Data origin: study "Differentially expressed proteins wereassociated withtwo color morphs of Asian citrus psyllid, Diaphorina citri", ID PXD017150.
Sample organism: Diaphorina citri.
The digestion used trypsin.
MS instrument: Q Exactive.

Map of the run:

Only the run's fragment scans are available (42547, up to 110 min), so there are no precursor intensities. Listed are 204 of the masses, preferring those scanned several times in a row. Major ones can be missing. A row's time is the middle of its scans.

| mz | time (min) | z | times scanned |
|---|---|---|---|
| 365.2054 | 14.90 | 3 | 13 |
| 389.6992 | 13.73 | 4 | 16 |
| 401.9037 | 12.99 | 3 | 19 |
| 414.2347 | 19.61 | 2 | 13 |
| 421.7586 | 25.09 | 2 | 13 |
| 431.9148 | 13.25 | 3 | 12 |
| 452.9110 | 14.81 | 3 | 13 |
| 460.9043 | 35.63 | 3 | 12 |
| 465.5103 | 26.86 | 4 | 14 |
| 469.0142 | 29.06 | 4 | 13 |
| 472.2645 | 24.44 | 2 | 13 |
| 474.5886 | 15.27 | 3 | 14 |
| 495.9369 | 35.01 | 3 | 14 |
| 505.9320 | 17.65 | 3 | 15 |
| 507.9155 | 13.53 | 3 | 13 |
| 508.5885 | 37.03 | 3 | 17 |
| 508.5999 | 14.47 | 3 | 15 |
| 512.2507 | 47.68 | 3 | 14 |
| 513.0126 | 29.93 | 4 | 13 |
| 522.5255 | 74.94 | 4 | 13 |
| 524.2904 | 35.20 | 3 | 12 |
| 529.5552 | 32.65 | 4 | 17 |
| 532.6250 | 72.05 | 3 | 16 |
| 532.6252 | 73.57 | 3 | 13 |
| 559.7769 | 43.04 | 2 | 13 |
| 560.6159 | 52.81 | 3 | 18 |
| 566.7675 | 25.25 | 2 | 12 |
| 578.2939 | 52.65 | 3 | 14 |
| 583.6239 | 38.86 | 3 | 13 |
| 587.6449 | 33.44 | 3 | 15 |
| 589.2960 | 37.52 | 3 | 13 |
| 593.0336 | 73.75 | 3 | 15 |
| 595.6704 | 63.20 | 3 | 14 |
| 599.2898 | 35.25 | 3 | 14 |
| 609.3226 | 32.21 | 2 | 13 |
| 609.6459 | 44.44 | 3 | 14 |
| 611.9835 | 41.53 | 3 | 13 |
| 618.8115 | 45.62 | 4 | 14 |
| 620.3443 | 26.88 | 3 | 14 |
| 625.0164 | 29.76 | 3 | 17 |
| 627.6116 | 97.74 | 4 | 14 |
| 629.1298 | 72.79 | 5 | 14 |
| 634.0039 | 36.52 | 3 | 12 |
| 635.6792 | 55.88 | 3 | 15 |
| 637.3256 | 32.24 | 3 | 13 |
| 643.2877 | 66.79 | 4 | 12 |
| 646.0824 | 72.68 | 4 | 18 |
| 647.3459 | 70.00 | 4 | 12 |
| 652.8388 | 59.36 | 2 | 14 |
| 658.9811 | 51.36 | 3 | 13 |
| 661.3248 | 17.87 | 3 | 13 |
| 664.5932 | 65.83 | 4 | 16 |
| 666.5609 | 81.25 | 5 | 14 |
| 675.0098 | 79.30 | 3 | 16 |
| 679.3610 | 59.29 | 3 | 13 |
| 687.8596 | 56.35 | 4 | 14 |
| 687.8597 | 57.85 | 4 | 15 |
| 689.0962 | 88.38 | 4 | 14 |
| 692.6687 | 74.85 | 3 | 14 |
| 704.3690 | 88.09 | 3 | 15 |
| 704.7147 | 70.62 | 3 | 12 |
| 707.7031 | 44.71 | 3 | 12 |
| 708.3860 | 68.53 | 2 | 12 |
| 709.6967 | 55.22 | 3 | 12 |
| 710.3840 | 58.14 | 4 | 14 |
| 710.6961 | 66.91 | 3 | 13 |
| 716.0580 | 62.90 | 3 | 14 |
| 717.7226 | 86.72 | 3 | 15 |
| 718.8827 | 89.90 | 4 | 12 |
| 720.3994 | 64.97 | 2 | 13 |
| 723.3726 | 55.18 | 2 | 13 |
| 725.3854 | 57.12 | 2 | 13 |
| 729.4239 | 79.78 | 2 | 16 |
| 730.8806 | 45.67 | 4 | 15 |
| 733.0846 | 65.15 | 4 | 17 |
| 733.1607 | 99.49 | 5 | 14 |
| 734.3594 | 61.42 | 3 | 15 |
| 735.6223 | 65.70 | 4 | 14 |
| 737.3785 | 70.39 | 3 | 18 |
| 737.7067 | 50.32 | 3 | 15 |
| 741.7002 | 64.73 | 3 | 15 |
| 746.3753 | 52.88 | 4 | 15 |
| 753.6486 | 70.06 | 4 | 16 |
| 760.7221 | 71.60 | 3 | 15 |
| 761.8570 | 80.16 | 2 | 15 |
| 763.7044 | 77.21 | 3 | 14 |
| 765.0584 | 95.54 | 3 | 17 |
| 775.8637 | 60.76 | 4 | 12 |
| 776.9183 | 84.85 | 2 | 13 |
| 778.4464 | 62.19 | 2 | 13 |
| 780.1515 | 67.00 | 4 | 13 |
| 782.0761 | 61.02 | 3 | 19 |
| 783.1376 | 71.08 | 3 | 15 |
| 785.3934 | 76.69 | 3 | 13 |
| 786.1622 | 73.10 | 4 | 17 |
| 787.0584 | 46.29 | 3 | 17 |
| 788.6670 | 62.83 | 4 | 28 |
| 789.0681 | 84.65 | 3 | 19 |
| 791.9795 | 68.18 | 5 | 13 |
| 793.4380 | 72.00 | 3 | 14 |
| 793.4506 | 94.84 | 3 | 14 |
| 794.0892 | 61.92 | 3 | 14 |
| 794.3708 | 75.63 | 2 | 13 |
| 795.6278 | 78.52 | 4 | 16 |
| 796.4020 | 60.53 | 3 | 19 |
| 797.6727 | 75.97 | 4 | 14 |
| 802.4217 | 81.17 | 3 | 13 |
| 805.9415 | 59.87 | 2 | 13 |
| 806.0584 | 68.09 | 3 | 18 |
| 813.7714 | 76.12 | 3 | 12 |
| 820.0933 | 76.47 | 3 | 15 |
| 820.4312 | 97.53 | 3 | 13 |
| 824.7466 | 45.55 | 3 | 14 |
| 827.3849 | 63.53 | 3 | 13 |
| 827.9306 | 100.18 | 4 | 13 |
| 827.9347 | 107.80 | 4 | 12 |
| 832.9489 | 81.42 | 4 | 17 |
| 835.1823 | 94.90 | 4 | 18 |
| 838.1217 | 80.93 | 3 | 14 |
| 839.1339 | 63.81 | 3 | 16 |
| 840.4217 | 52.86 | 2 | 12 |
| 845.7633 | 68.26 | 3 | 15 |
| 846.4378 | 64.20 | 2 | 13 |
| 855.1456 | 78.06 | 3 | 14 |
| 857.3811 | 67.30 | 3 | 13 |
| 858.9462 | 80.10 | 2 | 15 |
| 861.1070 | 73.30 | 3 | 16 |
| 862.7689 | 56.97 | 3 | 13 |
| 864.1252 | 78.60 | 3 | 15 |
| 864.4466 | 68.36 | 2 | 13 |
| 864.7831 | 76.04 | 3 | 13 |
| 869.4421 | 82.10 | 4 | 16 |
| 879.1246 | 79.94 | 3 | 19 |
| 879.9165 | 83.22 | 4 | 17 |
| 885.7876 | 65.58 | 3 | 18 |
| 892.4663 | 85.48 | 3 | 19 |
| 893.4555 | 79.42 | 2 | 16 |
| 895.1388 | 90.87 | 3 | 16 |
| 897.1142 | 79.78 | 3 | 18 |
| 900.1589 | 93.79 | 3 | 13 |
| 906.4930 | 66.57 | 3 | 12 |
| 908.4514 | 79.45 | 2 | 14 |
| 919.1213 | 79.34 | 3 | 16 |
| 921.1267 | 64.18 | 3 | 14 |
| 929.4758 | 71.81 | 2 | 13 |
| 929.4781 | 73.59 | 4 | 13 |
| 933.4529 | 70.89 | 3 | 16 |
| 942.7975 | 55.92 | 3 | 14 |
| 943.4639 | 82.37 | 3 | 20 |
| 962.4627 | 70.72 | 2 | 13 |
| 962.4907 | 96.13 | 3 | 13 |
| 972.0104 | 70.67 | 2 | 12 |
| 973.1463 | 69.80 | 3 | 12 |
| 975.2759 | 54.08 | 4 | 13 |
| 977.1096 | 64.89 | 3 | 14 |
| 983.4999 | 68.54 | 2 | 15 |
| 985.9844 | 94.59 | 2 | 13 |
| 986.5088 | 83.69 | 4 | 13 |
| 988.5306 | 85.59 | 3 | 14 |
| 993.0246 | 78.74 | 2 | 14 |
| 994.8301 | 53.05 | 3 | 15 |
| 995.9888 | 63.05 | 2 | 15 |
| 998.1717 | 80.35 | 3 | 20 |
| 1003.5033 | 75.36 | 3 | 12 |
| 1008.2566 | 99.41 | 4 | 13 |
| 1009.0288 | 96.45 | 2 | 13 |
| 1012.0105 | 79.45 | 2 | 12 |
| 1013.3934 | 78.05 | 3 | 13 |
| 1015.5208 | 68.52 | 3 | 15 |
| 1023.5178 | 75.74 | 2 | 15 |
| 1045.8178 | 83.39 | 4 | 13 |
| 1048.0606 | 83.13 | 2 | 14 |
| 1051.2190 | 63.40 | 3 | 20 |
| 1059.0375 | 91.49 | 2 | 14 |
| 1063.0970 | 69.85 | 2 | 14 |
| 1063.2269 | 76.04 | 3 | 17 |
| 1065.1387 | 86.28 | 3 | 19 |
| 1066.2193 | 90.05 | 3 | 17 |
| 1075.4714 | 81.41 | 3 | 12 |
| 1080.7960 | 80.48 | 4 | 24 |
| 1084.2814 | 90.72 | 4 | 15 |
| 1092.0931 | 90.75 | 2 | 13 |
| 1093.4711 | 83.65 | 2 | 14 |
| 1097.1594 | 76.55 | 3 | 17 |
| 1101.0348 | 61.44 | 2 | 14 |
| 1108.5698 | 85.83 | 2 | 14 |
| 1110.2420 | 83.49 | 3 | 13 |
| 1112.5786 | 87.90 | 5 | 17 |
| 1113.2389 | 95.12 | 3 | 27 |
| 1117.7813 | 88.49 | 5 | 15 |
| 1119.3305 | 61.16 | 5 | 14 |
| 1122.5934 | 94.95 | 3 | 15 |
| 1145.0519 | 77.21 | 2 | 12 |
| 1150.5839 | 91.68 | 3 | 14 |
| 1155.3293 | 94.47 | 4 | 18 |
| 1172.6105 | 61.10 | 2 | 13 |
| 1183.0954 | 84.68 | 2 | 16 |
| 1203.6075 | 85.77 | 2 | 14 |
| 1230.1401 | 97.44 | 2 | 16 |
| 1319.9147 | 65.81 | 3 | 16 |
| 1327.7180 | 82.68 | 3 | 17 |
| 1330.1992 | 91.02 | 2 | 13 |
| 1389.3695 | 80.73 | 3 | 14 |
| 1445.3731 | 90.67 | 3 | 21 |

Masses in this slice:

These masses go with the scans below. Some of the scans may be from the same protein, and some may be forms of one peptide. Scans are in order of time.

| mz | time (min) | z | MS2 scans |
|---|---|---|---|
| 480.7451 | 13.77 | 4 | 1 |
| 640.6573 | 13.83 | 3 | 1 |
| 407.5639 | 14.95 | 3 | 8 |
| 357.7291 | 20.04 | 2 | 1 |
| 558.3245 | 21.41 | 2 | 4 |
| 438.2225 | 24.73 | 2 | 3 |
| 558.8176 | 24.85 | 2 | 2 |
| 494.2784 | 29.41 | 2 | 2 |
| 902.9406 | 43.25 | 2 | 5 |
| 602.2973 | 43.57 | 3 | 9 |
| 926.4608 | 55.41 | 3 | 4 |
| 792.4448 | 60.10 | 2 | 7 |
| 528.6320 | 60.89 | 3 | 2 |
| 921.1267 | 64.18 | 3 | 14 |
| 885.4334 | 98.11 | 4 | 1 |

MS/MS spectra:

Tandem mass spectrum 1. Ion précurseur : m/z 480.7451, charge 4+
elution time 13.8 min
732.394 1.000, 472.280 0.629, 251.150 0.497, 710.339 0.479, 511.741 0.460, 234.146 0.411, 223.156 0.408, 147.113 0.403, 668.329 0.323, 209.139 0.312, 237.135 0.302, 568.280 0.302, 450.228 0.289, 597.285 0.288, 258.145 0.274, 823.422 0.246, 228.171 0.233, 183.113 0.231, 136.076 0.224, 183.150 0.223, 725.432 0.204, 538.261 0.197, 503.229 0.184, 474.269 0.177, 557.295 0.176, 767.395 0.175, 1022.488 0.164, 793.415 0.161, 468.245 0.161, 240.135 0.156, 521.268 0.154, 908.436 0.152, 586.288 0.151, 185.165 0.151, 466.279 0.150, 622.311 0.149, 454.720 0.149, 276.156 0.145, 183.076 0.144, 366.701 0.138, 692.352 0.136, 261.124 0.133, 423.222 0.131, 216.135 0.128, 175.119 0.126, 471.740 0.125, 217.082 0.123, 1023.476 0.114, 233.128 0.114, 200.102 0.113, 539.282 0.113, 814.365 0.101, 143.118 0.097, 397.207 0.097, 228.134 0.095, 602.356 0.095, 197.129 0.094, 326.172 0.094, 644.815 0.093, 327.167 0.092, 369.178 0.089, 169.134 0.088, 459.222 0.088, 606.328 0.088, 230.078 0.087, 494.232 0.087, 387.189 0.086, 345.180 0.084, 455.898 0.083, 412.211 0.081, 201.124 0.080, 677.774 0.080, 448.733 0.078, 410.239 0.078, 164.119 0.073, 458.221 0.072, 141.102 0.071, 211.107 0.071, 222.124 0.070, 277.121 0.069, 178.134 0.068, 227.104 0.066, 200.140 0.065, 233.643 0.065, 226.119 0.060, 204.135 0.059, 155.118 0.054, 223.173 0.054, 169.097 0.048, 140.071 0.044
Best match: EVKEEAVINDTNKSESK (high, 98%)
Source protein: Failed axon connections (LOC108254655, A0A3Q0IJ25)
Identified fragments: y1 at 147.113, a2 at 201.124, b2-H2O at 211.107, y2-H2O at 216.135, y2 at 234.146, y3-H2O at 345.180, internal-KEE-H2O at 369.178, internal-KEE at 387.189, y7 2+ at 397.207, y11 3+ at 412.211, y4 at 450.228, y8 2+ at 454.720, internal-DTNK at 459.222, b4-H2O at 468.245, y9-NH3 2+ at 503.229, y9 2+ at 511.741, y10 2+ at 568.280, b5-H2O at 597.285, y12-NH3 2+ at 644.815, b6-H2O at 668.329, y6 at 692.352, b7-H2O at 767.395, y7 at 793.415, y8 at 908.436, y9 at 1022.488
Probably co-isolated: HLTGEFEK [z=2] - b2 at 251.150, y2 at 276.156, y3 at 423.222, b5 at 538.261, y6 at 710.339, y7 at 823.422

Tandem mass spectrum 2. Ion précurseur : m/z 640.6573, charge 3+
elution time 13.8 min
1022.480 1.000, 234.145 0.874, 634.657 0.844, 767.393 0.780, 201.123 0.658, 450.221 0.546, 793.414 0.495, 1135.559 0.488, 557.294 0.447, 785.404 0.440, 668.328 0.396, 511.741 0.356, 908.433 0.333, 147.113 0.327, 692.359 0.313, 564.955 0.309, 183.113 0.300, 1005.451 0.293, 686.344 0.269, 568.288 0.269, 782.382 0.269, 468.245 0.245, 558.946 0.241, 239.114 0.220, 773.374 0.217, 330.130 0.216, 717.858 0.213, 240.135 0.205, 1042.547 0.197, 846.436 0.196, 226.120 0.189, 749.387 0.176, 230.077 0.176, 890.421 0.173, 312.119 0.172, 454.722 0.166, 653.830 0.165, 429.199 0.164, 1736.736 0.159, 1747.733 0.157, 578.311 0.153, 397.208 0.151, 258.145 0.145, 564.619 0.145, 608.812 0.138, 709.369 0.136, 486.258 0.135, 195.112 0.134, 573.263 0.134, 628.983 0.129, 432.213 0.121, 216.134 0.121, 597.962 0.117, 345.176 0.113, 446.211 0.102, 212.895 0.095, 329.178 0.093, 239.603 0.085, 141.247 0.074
Same neutral mass as scan 1, in a different charge state and at about the same time. Recurring here: scan 1's y6, y7, y7 2+, y8, y8 2+, y9, y9 2+ and y10 2+.
Best match: EVKEEAVINDTNKSESK (high, 99%)
Source protein: Failed axon connections (LOC108254655, A0A3Q0IJ25)
Identified fragments: y1 at 147.113, a2 at 201.123, y2-H2O at 216.134, internal-ND at 230.077, y2 at 234.145, internal-KE-H2O at 240.135, internal-KE at 258.145, internal-EEA-H2O at 312.119, internal-EEA at 330.130, y3-H2O at 345.176, y7 2+ at 397.208, internal-EEAV at 429.199, y4-H2O at 432.213, y8-NH3 2+ at 446.211, y4 at 450.221, y8 2+ at 454.722, b4-H2O at 468.245, b4 at 486.258, y9 2+ at 511.741, y15 3+ at 564.619, y10 2+ at 568.288, y5 at 578.311, y11-H2O 2+ at 608.812, prec-H2O 3+ at 634.657, b6-H2O at 668.328, b6 at 686.344, y6 at 692.359, y13 2+ at 717.858, b7-H2O at 767.393, y14-H2O 2+ at 773.374, y14 2+ at 782.382, b7 at 785.404, y7 at 793.414, y15 2+ at 846.436, y8-H2O at 890.421, y8 at 908.433, y9-NH3 at 1005.451, y9 at 1022.480, y10 at 1135.559

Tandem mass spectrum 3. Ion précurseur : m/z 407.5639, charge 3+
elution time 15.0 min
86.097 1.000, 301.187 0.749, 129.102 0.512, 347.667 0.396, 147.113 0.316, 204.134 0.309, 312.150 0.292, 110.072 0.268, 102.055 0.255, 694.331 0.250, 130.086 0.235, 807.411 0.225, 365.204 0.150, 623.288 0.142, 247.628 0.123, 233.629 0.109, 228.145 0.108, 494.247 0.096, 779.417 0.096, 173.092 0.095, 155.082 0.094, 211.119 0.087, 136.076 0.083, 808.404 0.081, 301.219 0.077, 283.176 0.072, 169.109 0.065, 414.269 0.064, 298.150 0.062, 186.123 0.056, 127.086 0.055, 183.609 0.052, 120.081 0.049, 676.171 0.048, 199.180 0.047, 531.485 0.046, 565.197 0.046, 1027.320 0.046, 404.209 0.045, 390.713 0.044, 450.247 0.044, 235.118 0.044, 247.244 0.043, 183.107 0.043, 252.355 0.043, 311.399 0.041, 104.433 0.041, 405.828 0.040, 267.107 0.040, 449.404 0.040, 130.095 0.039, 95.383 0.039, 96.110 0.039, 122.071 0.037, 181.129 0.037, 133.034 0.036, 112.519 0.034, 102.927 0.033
Best match: no reliable match

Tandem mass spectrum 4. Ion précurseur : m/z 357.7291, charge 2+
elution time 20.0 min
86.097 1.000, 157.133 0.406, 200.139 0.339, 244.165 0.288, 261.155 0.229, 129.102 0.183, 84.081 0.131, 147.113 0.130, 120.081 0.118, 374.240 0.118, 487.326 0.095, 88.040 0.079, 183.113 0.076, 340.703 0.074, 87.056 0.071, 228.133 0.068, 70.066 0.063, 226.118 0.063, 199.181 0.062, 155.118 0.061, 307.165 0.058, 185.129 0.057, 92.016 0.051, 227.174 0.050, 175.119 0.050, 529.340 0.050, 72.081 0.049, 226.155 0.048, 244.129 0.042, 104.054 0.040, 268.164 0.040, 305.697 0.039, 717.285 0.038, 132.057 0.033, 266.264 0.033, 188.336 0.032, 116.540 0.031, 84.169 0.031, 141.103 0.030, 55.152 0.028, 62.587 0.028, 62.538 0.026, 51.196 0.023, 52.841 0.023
Best match: GIGLINK (low, 45%)
Source protein: Uncharacterized protein LOC103523296 (LOC103523296, A0A1S3DS08), if the peptide is right
Identified fragments: imm. K-NH3 at 84.081, imm. L/I at 86.097, imm. N at 87.056, y1-H2O at 129.102, y1 at 147.113, internal-LI-CO at 199.181, a3 at 200.139, internal-LI at 227.174, b3 at 228.133, y2-NH3 at 244.129, y4 2+ at 244.165, y2 at 261.155, y3 at 374.240, y4 at 487.326

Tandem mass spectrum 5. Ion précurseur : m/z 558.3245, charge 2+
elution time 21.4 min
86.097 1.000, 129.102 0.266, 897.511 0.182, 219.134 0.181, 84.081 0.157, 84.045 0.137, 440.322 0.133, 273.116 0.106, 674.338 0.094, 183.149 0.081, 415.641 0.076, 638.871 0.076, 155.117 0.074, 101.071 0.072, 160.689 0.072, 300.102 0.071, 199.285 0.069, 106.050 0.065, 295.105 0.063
Best match: KIVVANSGQLS (fairly high, 90%)
Source protein: Peptidyl-prolyl cis-trans isomerase (LOC108252712, A0A1S4EES3)
Identified fragments: imm. Q-NH3 at 84.045, imm. K-NH3 at 84.081, imm. L/I at 86.097, imm. Q at 101.071, y1 at 106.050, y2 at 219.134, b4 at 440.322, b9 at 897.511

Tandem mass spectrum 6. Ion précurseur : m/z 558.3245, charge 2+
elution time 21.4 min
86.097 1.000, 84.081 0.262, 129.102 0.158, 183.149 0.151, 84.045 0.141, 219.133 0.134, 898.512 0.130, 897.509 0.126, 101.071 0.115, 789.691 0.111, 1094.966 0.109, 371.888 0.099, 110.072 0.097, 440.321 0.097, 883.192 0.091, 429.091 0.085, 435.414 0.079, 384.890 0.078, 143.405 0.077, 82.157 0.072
The same precursor as scan 5 and at about the same time. Recurring here: scan 5's b4, b9 and y2.
Best match: KIVVANSGQLS (low, 60%)
Source protein: Peptidyl-prolyl cis-trans isomerase (LOC108252712, A0A1S4EES3), if the peptide is right
Identified fragments: imm. Q-NH3 at 84.045, imm. K-NH3 at 84.081, imm. L/I at 86.097, imm. Q at 101.071, y2 at 219.133, b4 at 440.321, b9 at 897.509, b9 isotope at 898.512

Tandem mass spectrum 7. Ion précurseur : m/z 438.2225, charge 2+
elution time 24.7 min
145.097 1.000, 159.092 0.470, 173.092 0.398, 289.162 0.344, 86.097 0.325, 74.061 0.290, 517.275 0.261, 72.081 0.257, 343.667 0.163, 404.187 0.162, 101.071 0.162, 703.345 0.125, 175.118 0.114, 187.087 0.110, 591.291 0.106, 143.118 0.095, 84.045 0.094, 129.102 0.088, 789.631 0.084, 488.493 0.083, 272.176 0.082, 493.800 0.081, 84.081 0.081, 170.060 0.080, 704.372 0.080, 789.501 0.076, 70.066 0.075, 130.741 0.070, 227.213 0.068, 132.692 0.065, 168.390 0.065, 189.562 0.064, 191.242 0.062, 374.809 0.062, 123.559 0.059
Best match: TAWLDNR (high, 99%)
Source protein: Peptidyl-prolyl cis-trans isomerase (LOC108252712, A0A1S4EES3)
Identified fragments: a1 at 74.061, imm. L/I at 86.097, a2 at 145.097, imm. W at 159.092, b2 at 173.092, y1 at 175.118, y2 at 289.162, y5-NH3 2+ at 343.667, y3 at 404.187, y4 at 517.275, y5 at 703.345

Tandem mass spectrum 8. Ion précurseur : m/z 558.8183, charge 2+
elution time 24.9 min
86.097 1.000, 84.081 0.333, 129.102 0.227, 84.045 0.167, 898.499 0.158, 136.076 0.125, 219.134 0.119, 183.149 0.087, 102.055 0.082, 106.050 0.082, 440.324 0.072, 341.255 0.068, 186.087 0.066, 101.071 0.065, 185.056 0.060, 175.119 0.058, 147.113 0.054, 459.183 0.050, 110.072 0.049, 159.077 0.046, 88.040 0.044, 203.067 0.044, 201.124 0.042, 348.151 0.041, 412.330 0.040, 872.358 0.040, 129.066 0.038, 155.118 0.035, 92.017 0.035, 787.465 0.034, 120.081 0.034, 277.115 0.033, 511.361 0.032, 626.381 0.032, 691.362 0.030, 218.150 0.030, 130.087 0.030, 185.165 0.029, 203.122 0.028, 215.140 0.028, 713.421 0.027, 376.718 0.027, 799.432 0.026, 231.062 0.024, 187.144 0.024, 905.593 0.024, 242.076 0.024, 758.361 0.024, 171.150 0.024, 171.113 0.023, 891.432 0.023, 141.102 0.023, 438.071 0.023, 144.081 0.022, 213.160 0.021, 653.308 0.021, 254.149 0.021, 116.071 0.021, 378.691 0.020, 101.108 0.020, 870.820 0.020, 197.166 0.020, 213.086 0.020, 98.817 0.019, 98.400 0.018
Against scan 5, the neutral mass is about 0.99 Da heavier. Shared peaks include that scan's b4, y1 and y2. Shifted by that mass: that scan's b9 to 898.499.
Best match: KIVVAN(+0.98)SGQLS (high, 99%)
Source protein: Peptidyl-prolyl cis-trans isomerase (LOC108252712, A0A1S4EES3)
Identified fragments: imm. Q-NH3 at 84.045, imm. K-NH3 at 84.081, imm. L/I at 86.097, y1-H2O at 88.040, imm. Q at 101.071, a1 at 101.108, y1 at 106.050, internal-VA at 171.113, internal-N(+0.98)S-H2O at 185.056, internal-IV-CO at 185.165, internal-GQ at 186.087, y2-H2O at 201.124, internal-N(+0.98)S at 203.067, internal-IV at 213.160, y2 at 219.134, b3 at 341.255, b8-H2O 2+ at 376.718, a4 at 412.330, b4 at 440.324, b5 at 511.361, b7 at 713.421, y8-H2O at 758.361, b9 at 898.499

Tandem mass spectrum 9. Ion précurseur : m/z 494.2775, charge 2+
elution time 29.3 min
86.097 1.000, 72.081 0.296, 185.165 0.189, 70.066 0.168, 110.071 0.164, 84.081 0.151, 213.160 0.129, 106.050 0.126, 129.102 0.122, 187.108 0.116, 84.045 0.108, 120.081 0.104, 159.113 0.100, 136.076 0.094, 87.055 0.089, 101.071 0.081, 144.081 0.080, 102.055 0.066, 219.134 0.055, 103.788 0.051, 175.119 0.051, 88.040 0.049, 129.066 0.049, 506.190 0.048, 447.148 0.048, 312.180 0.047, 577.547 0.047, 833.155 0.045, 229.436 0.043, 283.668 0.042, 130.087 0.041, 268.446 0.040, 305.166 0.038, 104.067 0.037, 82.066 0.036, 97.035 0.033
Best match: IVVANSGQLS (low, 45%)
Source protein: Peptidyl-prolyl cis-trans isomerase (LOC108252712, A0A1S4EES3), if the peptide is right
Identified fragments: imm. V at 72.081, imm. Q-NH3 at 84.045, imm. L/I at 86.097, imm. N at 87.055, y1-H2O at 88.040, imm. Q at 101.071, y1 at 106.050, a2 at 185.165, b2 at 213.160, y2 at 219.134

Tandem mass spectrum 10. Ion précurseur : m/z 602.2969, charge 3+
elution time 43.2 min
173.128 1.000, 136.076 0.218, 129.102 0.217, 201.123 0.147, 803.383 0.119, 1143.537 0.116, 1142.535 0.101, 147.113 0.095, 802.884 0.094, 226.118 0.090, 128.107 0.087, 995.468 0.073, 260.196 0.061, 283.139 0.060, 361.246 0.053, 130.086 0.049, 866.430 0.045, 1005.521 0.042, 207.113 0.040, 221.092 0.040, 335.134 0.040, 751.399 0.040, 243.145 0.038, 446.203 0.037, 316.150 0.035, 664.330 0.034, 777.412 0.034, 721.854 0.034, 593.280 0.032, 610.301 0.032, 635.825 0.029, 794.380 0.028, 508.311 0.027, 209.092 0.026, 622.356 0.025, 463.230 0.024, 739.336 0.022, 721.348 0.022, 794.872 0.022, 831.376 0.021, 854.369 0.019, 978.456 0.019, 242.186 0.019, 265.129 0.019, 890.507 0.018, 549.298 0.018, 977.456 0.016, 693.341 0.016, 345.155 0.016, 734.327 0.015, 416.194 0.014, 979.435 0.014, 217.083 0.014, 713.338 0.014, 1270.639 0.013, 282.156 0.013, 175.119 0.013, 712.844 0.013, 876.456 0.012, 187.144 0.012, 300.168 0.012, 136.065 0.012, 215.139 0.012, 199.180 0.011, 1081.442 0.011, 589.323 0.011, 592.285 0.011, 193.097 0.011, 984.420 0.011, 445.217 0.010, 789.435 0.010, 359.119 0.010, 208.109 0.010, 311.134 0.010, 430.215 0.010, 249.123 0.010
Best match: SIYGNKFEDENFTLK (high, 99%)
Source protein: Peptidyl-prolyl cis-trans isomerase (LOC108252712, A0A1S4EES3)
Identified fragments: y1-H2O at 129.102, y1-NH3 at 130.086, imm. Y at 136.076, y1 at 147.113, a2 at 173.128, internal-TL-CO at 187.144, internal-YG-CO at 193.097, b2 at 201.123, internal-TL at 215.139, internal-YG at 221.092, y2-H2O at 242.186, internal-NK at 243.145, internal-FT at 249.123, y2 at 260.196, internal-GNK at 300.168, internal-YGN at 335.134, internal-DEN at 359.119, y3 at 361.246, internal-YGNK at 463.230, y4 at 508.311, y5 at 622.356, y10 2+ at 635.825, y12-NH3 2+ at 712.844, y12 2+ at 721.348, y12 2+ isotope at 721.854, y6 at 751.399, y13 2+ at 802.884, y13 2+ isotope at 803.383, y7 at 866.430, y8-H2O at 977.456, y8-H2O isotope at 978.456, y8 at 995.468, y9 at 1142.535, y9 isotope at 1143.537, y10 at 1270.639

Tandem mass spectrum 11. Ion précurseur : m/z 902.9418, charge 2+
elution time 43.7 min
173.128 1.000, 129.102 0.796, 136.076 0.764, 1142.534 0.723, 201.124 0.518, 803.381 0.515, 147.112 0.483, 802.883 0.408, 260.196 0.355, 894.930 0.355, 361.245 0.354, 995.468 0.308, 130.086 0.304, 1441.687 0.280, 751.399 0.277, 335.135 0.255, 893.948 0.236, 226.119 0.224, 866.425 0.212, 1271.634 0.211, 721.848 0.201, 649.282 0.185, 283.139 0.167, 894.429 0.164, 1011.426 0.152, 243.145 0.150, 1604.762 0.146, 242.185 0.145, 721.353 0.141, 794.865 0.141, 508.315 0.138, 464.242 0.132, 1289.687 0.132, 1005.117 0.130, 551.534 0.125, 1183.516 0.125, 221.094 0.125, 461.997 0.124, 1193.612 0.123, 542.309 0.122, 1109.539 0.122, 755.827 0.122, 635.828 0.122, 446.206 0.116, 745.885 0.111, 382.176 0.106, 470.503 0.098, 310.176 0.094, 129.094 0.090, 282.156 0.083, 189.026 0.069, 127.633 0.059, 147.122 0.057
Same neutral mass as scan 10, in a different charge state and at about the same time. The peaks in common include that scan's y4, y6, y7, y8, y9, y10 2+, y12 2+ and y13 2+.
Best match: SIYGNKFEDENFTLK (high, 99%)
Source protein: Peptidyl-prolyl cis-trans isomerase (LOC108252712, A0A1S4EES3)
Identified fragments: y1-H2O at 129.102, y1-NH3 at 130.086, imm. Y at 136.076, y1 at 147.112, a2 at 173.128, b2 at 201.124, internal-YG at 221.094, y2-H2O at 242.185, internal-NK at 243.145, y2 at 260.196, internal-YGN at 335.135, y3 at 361.245, y4 at 508.315, y10 2+ at 635.828, b11 2+ at 649.282, y12 2+ at 721.353, y12 2+ isotope at 721.848, y6 at 751.399, y13 2+ at 802.883, y13 2+ isotope at 803.381, y7 at 866.425, prec-H2O 2+ at 893.948, prec-NH3 2+ at 894.429, y8 at 995.468, y9 at 1142.534, b10 at 1183.516, y12 at 1441.687, y13 at 1604.762

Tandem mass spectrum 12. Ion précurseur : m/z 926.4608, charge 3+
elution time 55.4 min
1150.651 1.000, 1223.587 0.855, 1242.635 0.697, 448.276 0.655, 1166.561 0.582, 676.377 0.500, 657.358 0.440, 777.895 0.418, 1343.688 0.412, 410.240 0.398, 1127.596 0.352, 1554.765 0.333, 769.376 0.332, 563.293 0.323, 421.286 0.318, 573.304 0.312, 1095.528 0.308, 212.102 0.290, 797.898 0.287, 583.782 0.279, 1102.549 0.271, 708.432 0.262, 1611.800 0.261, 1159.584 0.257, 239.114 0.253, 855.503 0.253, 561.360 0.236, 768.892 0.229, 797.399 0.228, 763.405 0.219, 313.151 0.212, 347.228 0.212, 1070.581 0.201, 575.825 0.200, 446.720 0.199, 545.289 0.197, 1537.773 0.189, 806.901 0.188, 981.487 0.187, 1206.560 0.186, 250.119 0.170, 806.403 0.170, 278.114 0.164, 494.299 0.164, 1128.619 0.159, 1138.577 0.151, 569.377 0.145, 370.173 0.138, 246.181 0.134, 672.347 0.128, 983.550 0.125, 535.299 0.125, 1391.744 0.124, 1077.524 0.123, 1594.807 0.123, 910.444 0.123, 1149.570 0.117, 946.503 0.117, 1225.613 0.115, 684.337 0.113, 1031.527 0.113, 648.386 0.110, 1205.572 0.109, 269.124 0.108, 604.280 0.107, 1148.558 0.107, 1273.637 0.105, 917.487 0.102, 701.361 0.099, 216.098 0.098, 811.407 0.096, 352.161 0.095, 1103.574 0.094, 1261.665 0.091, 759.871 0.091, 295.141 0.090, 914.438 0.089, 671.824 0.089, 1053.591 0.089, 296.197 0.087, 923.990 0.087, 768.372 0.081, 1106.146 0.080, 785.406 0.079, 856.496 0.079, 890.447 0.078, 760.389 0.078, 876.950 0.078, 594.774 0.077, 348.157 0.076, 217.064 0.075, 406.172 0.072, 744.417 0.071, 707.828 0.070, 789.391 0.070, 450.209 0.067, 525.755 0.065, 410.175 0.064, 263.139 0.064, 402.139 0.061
Best match: HTGPGILSM(+15.99)ANAGPNTN(+0.98)GSQFFITTVK (high, 99%)
Source protein: Peptidyl-prolyl cis-trans isomerase (LOC108252712, A0A1S4EES3)
Identified fragments: internal-PN at 212.102, internal-NT at 216.098, b2 at 239.114, y2 at 246.181, internal-GPN at 269.124, internal-PNT-H2O at 295.141, internal-PNT at 313.151, y3 at 347.228, internal-LSM(+15.99) at 348.157, internal-GPNT at 370.173, b9-H2O 2+ at 446.720, y4 at 448.276, b5 at 450.209, a6 at 535.299, b6-H2O at 545.289, y5 at 561.360, b6 at 563.293, b12 2+ at 583.782, a7 at 648.386, y12 2+ at 672.347, b7 at 676.377, y6 at 708.432, b8 at 763.405, b16 2+ at 768.372, y14-H2O 2+ at 768.892, y14-NH3 2+ at 769.376, y14 2+ at 777.895, y15-H2O 2+ at 797.399, y15-NH3 2+ at 797.898, y15 2+ at 806.403, y15 2+ isotope at 806.901, y7 at 855.503, b9 at 910.444, b10-CH4SO at 917.487, b10 at 981.487, y8 at 983.550, b11-CH4SO at 1031.527, y9 at 1070.581, b11-H2O at 1077.524, b11 at 1095.528, y10 at 1127.596, b12-H2O at 1148.558, b12-H2O isotope at 1149.570, b13-CH4SO at 1159.584, b12 at 1166.561, b13-H2O at 1205.572, b13-NH3 at 1206.560, b13 at 1223.587, y11-NH3 at 1225.613, y11 at 1242.635, y12 at 1343.688, y14-NH3 at 1537.773, y14 at 1554.765, y15 at 1611.800

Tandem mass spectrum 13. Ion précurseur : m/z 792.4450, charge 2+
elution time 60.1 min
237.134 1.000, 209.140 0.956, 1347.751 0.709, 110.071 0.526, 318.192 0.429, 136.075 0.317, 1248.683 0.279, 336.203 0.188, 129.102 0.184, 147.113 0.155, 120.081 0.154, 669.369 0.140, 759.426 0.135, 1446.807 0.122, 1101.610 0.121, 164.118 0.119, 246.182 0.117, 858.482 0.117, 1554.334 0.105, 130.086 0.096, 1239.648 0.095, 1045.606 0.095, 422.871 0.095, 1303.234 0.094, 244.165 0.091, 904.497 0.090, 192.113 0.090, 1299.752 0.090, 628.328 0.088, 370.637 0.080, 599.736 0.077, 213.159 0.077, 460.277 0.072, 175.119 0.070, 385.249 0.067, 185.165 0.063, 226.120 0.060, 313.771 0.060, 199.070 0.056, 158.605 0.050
Best match: HVVFGSVVEGLDVVK (high, 99%)
Source protein: Peptidyl-prolyl cis-trans isomerase (LOC108252712, A0A1S4EES3)
Identified fragments: imm. H at 110.071, imm. F at 120.081, y1-H2O at 129.102, y1-NH3 at 130.086, y1 at 147.113, a2 at 209.140, b2 at 237.134, y2 at 246.182, b3-H2O at 318.192, b3 at 336.203, y4 at 460.277, y7 at 759.426, y8 at 858.482, y11 at 1101.610, b12 at 1239.648, y12 at 1248.683, y13 at 1347.751, y14 at 1446.807

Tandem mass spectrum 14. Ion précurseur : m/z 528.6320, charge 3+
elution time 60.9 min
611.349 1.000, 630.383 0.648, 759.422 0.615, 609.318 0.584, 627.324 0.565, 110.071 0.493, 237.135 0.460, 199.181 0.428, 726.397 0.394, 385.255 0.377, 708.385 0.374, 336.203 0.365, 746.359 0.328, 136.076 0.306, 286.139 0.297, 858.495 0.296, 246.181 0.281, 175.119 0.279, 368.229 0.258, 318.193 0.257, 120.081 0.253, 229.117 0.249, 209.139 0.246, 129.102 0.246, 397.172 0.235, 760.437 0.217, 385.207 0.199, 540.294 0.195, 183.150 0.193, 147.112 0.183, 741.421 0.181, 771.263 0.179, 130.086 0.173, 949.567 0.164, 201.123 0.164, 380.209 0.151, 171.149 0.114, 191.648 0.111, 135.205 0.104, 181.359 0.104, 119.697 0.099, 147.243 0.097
Same neutral mass as scan 13, in a different charge state. Recurring here: that scan's b2, b3, y1, y2, y7 and y8.
Best match: HVVFGSVVEGLDVVK (high, 99%)
Source protein: Peptidyl-prolyl cis-trans isomerase (LOC108252712, A0A1S4EES3)
Identified fragments: imm. H at 110.071, imm. F at 120.081, y1-H2O at 129.102, y1-NH3 at 130.086, y1 at 147.112, internal-VE-CO at 201.123, a2 at 209.139, internal-VE at 229.117, b2 at 237.135, y2 at 246.181, internal-VEG at 286.139, b3-H2O at 318.193, b3 at 336.203, internal-VVEG at 385.207, b5 at 540.294, b6-H2O at 609.318, b6 at 627.324, y6 at 630.383, b7-H2O at 708.385, b7 at 726.397, y7-H2O at 741.421, y7 at 759.422, y8 at 858.495

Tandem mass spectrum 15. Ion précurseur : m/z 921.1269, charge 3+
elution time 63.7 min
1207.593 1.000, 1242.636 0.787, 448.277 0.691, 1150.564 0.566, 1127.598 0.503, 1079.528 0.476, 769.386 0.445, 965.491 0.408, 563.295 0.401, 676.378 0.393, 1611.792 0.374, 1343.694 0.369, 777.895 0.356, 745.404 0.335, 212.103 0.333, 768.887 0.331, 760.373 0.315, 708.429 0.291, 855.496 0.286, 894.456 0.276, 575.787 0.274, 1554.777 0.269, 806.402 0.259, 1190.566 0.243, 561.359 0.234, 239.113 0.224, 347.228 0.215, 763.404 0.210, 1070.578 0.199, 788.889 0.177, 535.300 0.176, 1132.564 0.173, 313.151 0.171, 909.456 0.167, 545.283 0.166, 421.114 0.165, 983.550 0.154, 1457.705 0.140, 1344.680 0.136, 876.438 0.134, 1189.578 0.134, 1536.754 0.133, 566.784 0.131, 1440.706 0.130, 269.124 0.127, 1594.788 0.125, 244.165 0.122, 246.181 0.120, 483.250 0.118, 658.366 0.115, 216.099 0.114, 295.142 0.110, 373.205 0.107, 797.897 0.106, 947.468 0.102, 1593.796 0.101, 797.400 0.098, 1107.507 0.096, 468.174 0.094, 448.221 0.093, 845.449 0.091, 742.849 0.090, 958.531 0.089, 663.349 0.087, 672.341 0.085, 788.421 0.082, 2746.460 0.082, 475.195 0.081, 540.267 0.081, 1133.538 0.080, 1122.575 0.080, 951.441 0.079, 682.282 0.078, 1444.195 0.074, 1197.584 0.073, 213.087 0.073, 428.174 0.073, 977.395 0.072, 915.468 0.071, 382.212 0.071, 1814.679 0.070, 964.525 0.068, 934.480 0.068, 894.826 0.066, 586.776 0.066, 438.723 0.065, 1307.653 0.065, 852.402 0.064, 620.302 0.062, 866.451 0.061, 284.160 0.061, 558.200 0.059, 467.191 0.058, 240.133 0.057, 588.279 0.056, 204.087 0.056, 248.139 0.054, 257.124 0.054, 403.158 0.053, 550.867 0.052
Relative to scan 12, this peptide measures about 16.00 Da lighter. Recurring here: scan 12's y10, y11, y12, y12 2+, y14, y14 2+, y15 and y15 2+. Moved by the same mass, divided by the ion's charge: that scan's b9 to 894.456, b10 to 965.491, b11 to 1079.528, b12 to 1150.564, b12 2+ to 575.787.
Best match: HTGPGILSMANAGPNTN(+0.98)GSQFFITTVK (high, 99%)
Source protein: Peptidyl-prolyl cis-trans isomerase (LOC108252712, A0A1S4EES3)
Identified fragments: internal-PN at 212.103, internal-NT at 216.099, b2 at 239.113, y2 at 246.181, internal-ANA at 257.124, internal-GPN at 269.124, internal-FF at 295.142, internal-PNT at 313.151, y3 at 347.228, b8-H2O 2+ at 373.205, b8 2+ at 382.212, internal-PNTN(+0.98) at 428.174, b9-H2O 2+ at 438.723, y4 at 448.277, b10 2+ at 483.250, a6 at 535.300, b11 2+ at 540.267, b6-H2O at 545.283, y5 at 561.359, b6 at 563.295, b12-H2O 2+ at 566.784, b12 2+ at 575.787, b7-H2O at 658.366, y12-H2O 2+ at 663.349, y12 2+ at 672.341, b7 at 676.378, y6 at 708.429, b8-H2O at 745.404, b16 2+ at 760.373, b8 at 763.404, y14-H2O 2+ at 768.887, y14-NH3 2+ at 769.386, y14 2+ at 777.895, y15-H2O 2+ at 797.400, y15-NH3 2+ at 797.897, y15 2+ at 806.402, y7 at 855.496, a9 at 866.451, b9-H2O at 876.438, b9 at 894.456, prec-NH3 3+ at 915.468, y18 2+ at 934.480, b10-H2O at 947.468, b10 at 965.491, y8 at 983.550, y9 at 1070.578, b11 at 1079.528, a12 at 1122.575, y10 at 1127.598, b12-H2O at 1132.564, b12-NH3 at 1133.538, b12 at 1150.564, b13-H2O at 1189.578, b13-NH3 at 1190.566, b13 at 1207.593, y11 at 1242.636, y12 at 1343.694, y13-NH3 at 1440.706, y13 at 1457.705, y14-H2O at 1536.754, y14 at 1554.777, y15-H2O at 1593.796, y15-NH3 at 1594.788, y15 at 1611.792

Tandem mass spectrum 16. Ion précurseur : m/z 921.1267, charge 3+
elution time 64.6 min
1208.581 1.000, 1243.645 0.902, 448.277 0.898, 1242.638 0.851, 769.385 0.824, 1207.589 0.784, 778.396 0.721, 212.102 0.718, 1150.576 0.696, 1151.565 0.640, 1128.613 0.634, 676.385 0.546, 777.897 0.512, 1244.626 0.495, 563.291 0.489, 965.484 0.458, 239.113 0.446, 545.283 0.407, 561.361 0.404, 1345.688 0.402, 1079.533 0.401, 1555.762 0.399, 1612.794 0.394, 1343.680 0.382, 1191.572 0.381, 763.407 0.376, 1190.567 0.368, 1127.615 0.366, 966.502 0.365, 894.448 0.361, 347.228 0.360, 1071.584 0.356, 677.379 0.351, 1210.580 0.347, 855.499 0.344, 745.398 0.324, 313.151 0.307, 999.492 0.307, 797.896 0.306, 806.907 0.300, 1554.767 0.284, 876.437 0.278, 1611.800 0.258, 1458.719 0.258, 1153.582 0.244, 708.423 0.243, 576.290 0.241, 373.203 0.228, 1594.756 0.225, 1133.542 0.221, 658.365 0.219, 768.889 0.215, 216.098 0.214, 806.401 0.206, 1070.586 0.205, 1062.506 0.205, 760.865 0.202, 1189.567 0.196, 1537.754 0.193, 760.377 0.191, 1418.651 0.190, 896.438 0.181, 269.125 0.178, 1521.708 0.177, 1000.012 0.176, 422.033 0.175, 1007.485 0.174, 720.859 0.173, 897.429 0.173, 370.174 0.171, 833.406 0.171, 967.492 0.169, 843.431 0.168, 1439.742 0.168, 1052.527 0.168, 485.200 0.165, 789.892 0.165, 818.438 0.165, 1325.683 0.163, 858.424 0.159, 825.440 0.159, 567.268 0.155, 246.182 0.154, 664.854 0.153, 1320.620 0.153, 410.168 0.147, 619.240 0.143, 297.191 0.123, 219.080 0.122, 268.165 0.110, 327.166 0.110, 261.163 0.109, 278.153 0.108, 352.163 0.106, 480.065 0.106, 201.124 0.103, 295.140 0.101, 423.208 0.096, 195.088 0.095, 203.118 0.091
Same precursor as scan 15. The peaks in common include scan 15's y9, y10, y11, y12, y14, y14 2+, y15 and y15 2+.
Best match: HTGPGILSMANAGPNTN(+0.98)GSQFFITTVK (high, 99%)
Source protein: Peptidyl-prolyl cis-trans isomerase (LOC108252712, A0A1S4EES3)
Identified fragments: internal-LS at 201.124, internal-PN at 212.102, internal-NT at 216.098, internal-SM at 219.080, b2 at 239.113, y2 at 246.182, internal-PGI at 268.165, internal-GPN at 269.125, internal-PNT-H2O at 295.140, internal-PNT at 313.151, y3 at 347.228, internal-GPNT at 370.174, b8-H2O 2+ at 373.203, y4 at 448.277, internal-PNTN(+0.98)G at 485.200, b6-H2O at 545.283, y5 at 561.361, b6 at 563.291, b12-NH3 2+ at 567.268, b7-H2O at 658.365, b7 at 676.385, y6 at 708.423, y13-NH3 2+ at 720.859, b8-H2O at 745.398, b16 2+ at 760.377, b8 at 763.407, y14-H2O 2+ at 768.889, y14-NH3 2+ at 769.385, y14 2+ at 777.897, y14 2+ isotope at 778.396, y15-NH3 2+ at 797.896, y15 2+ at 806.401, y15 2+ isotope at 806.907, y16-NH3 2+ at 833.406, y7 at 855.499, b9-H2O at 876.437, b9 at 894.448, b10 at 965.484, b11-NH3 at 1062.506, y9 at 1070.586, b11 at 1079.533, y10 at 1127.615, b12-NH3 at 1133.542, b12 at 1150.576, b13-H2O at 1189.567, b13-NH3 at 1190.567, b13-NH3 isotope at 1191.572, b13 at 1207.589, y11 at 1242.638, y11 isotope at 1243.645, y12-H2O at 1325.683, y12 at 1343.680, y14-NH3 at 1537.754, y14 at 1554.767, y14 isotope at 1555.762, y15-NH3 at 1594.756, y15 at 1611.800, y15 isotope at 1612.794

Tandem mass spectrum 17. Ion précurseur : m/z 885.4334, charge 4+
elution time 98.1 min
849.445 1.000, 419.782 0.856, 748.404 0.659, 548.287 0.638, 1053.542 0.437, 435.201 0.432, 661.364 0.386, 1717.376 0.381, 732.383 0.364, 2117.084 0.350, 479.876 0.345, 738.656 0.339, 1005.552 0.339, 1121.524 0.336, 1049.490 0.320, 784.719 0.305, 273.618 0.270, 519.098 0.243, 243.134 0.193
Best match: none found

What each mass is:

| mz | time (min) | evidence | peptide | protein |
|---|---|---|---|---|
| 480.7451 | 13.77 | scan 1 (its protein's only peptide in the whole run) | EVKEEAVINDTNKSESK | Failed axon connections (A0A3Q0IJ25) (rests on one peptide) |
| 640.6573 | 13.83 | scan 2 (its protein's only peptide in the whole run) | EVKEEAVINDTNKSESK | Failed axon connections (A0A3Q0IJ25) (rests on one peptide) |
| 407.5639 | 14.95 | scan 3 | not assigned | - |
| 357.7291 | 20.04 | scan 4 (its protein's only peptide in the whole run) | GIGLINK (only a guess) | Uncharacterized protein LOC103523296 (A0A1S3DS08), if the peptide is right (rests on one peptide) |
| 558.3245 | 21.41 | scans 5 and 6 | KIVVANSGQLS | Peptidyl-prolyl cis-trans isomerase (A0A1S4EES3) |
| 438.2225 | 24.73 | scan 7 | TAWLDNR | Peptidyl-prolyl cis-trans isomerase (A0A1S4EES3) |
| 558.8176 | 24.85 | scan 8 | KIVVAN(+0.98)SGQLS | Peptidyl-prolyl cis-trans isomerase (A0A1S4EES3) |
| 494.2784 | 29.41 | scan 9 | IVVANSGQLS (only a guess) | Peptidyl-prolyl cis-trans isomerase (A0A1S4EES3), if the peptide is right |
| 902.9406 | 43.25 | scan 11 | SIYGNKFEDENFTLK | Peptidyl-prolyl cis-trans isomerase (A0A1S4EES3) |
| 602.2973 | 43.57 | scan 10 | SIYGNKFEDENFTLK | Peptidyl-prolyl cis-trans isomerase (A0A1S4EES3) |
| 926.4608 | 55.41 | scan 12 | HTGPGILSM(+15.99)ANAGPNTN(+0.98)GSQFFITTVK | Peptidyl-prolyl cis-trans isomerase (A0A1S4EES3) |
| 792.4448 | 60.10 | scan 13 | HVVFGSVVEGLDVVK | Peptidyl-prolyl cis-trans isomerase (A0A1S4EES3) |
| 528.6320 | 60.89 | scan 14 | HVVFGSVVEGLDVVK | Peptidyl-prolyl cis-trans isomerase (A0A1S4EES3) |
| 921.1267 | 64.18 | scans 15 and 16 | HTGPGILSMANAGPNTN(+0.98)GSQFFITTVK | Peptidyl-prolyl cis-trans isomerase (A0A1S4EES3) |
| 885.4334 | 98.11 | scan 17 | not assigned | - |

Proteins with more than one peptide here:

- Scans 5, 7, 8, 10, 11, 12, 13, 14, 15 and 16: 5 peptides of Peptidyl-prolyl cis-trans isomerase (LOC108252712, A0A1S4EES3). These scans cover residues 61-124 and 139-149 of its 149 residues. Scans 6 and 9 may belong here too.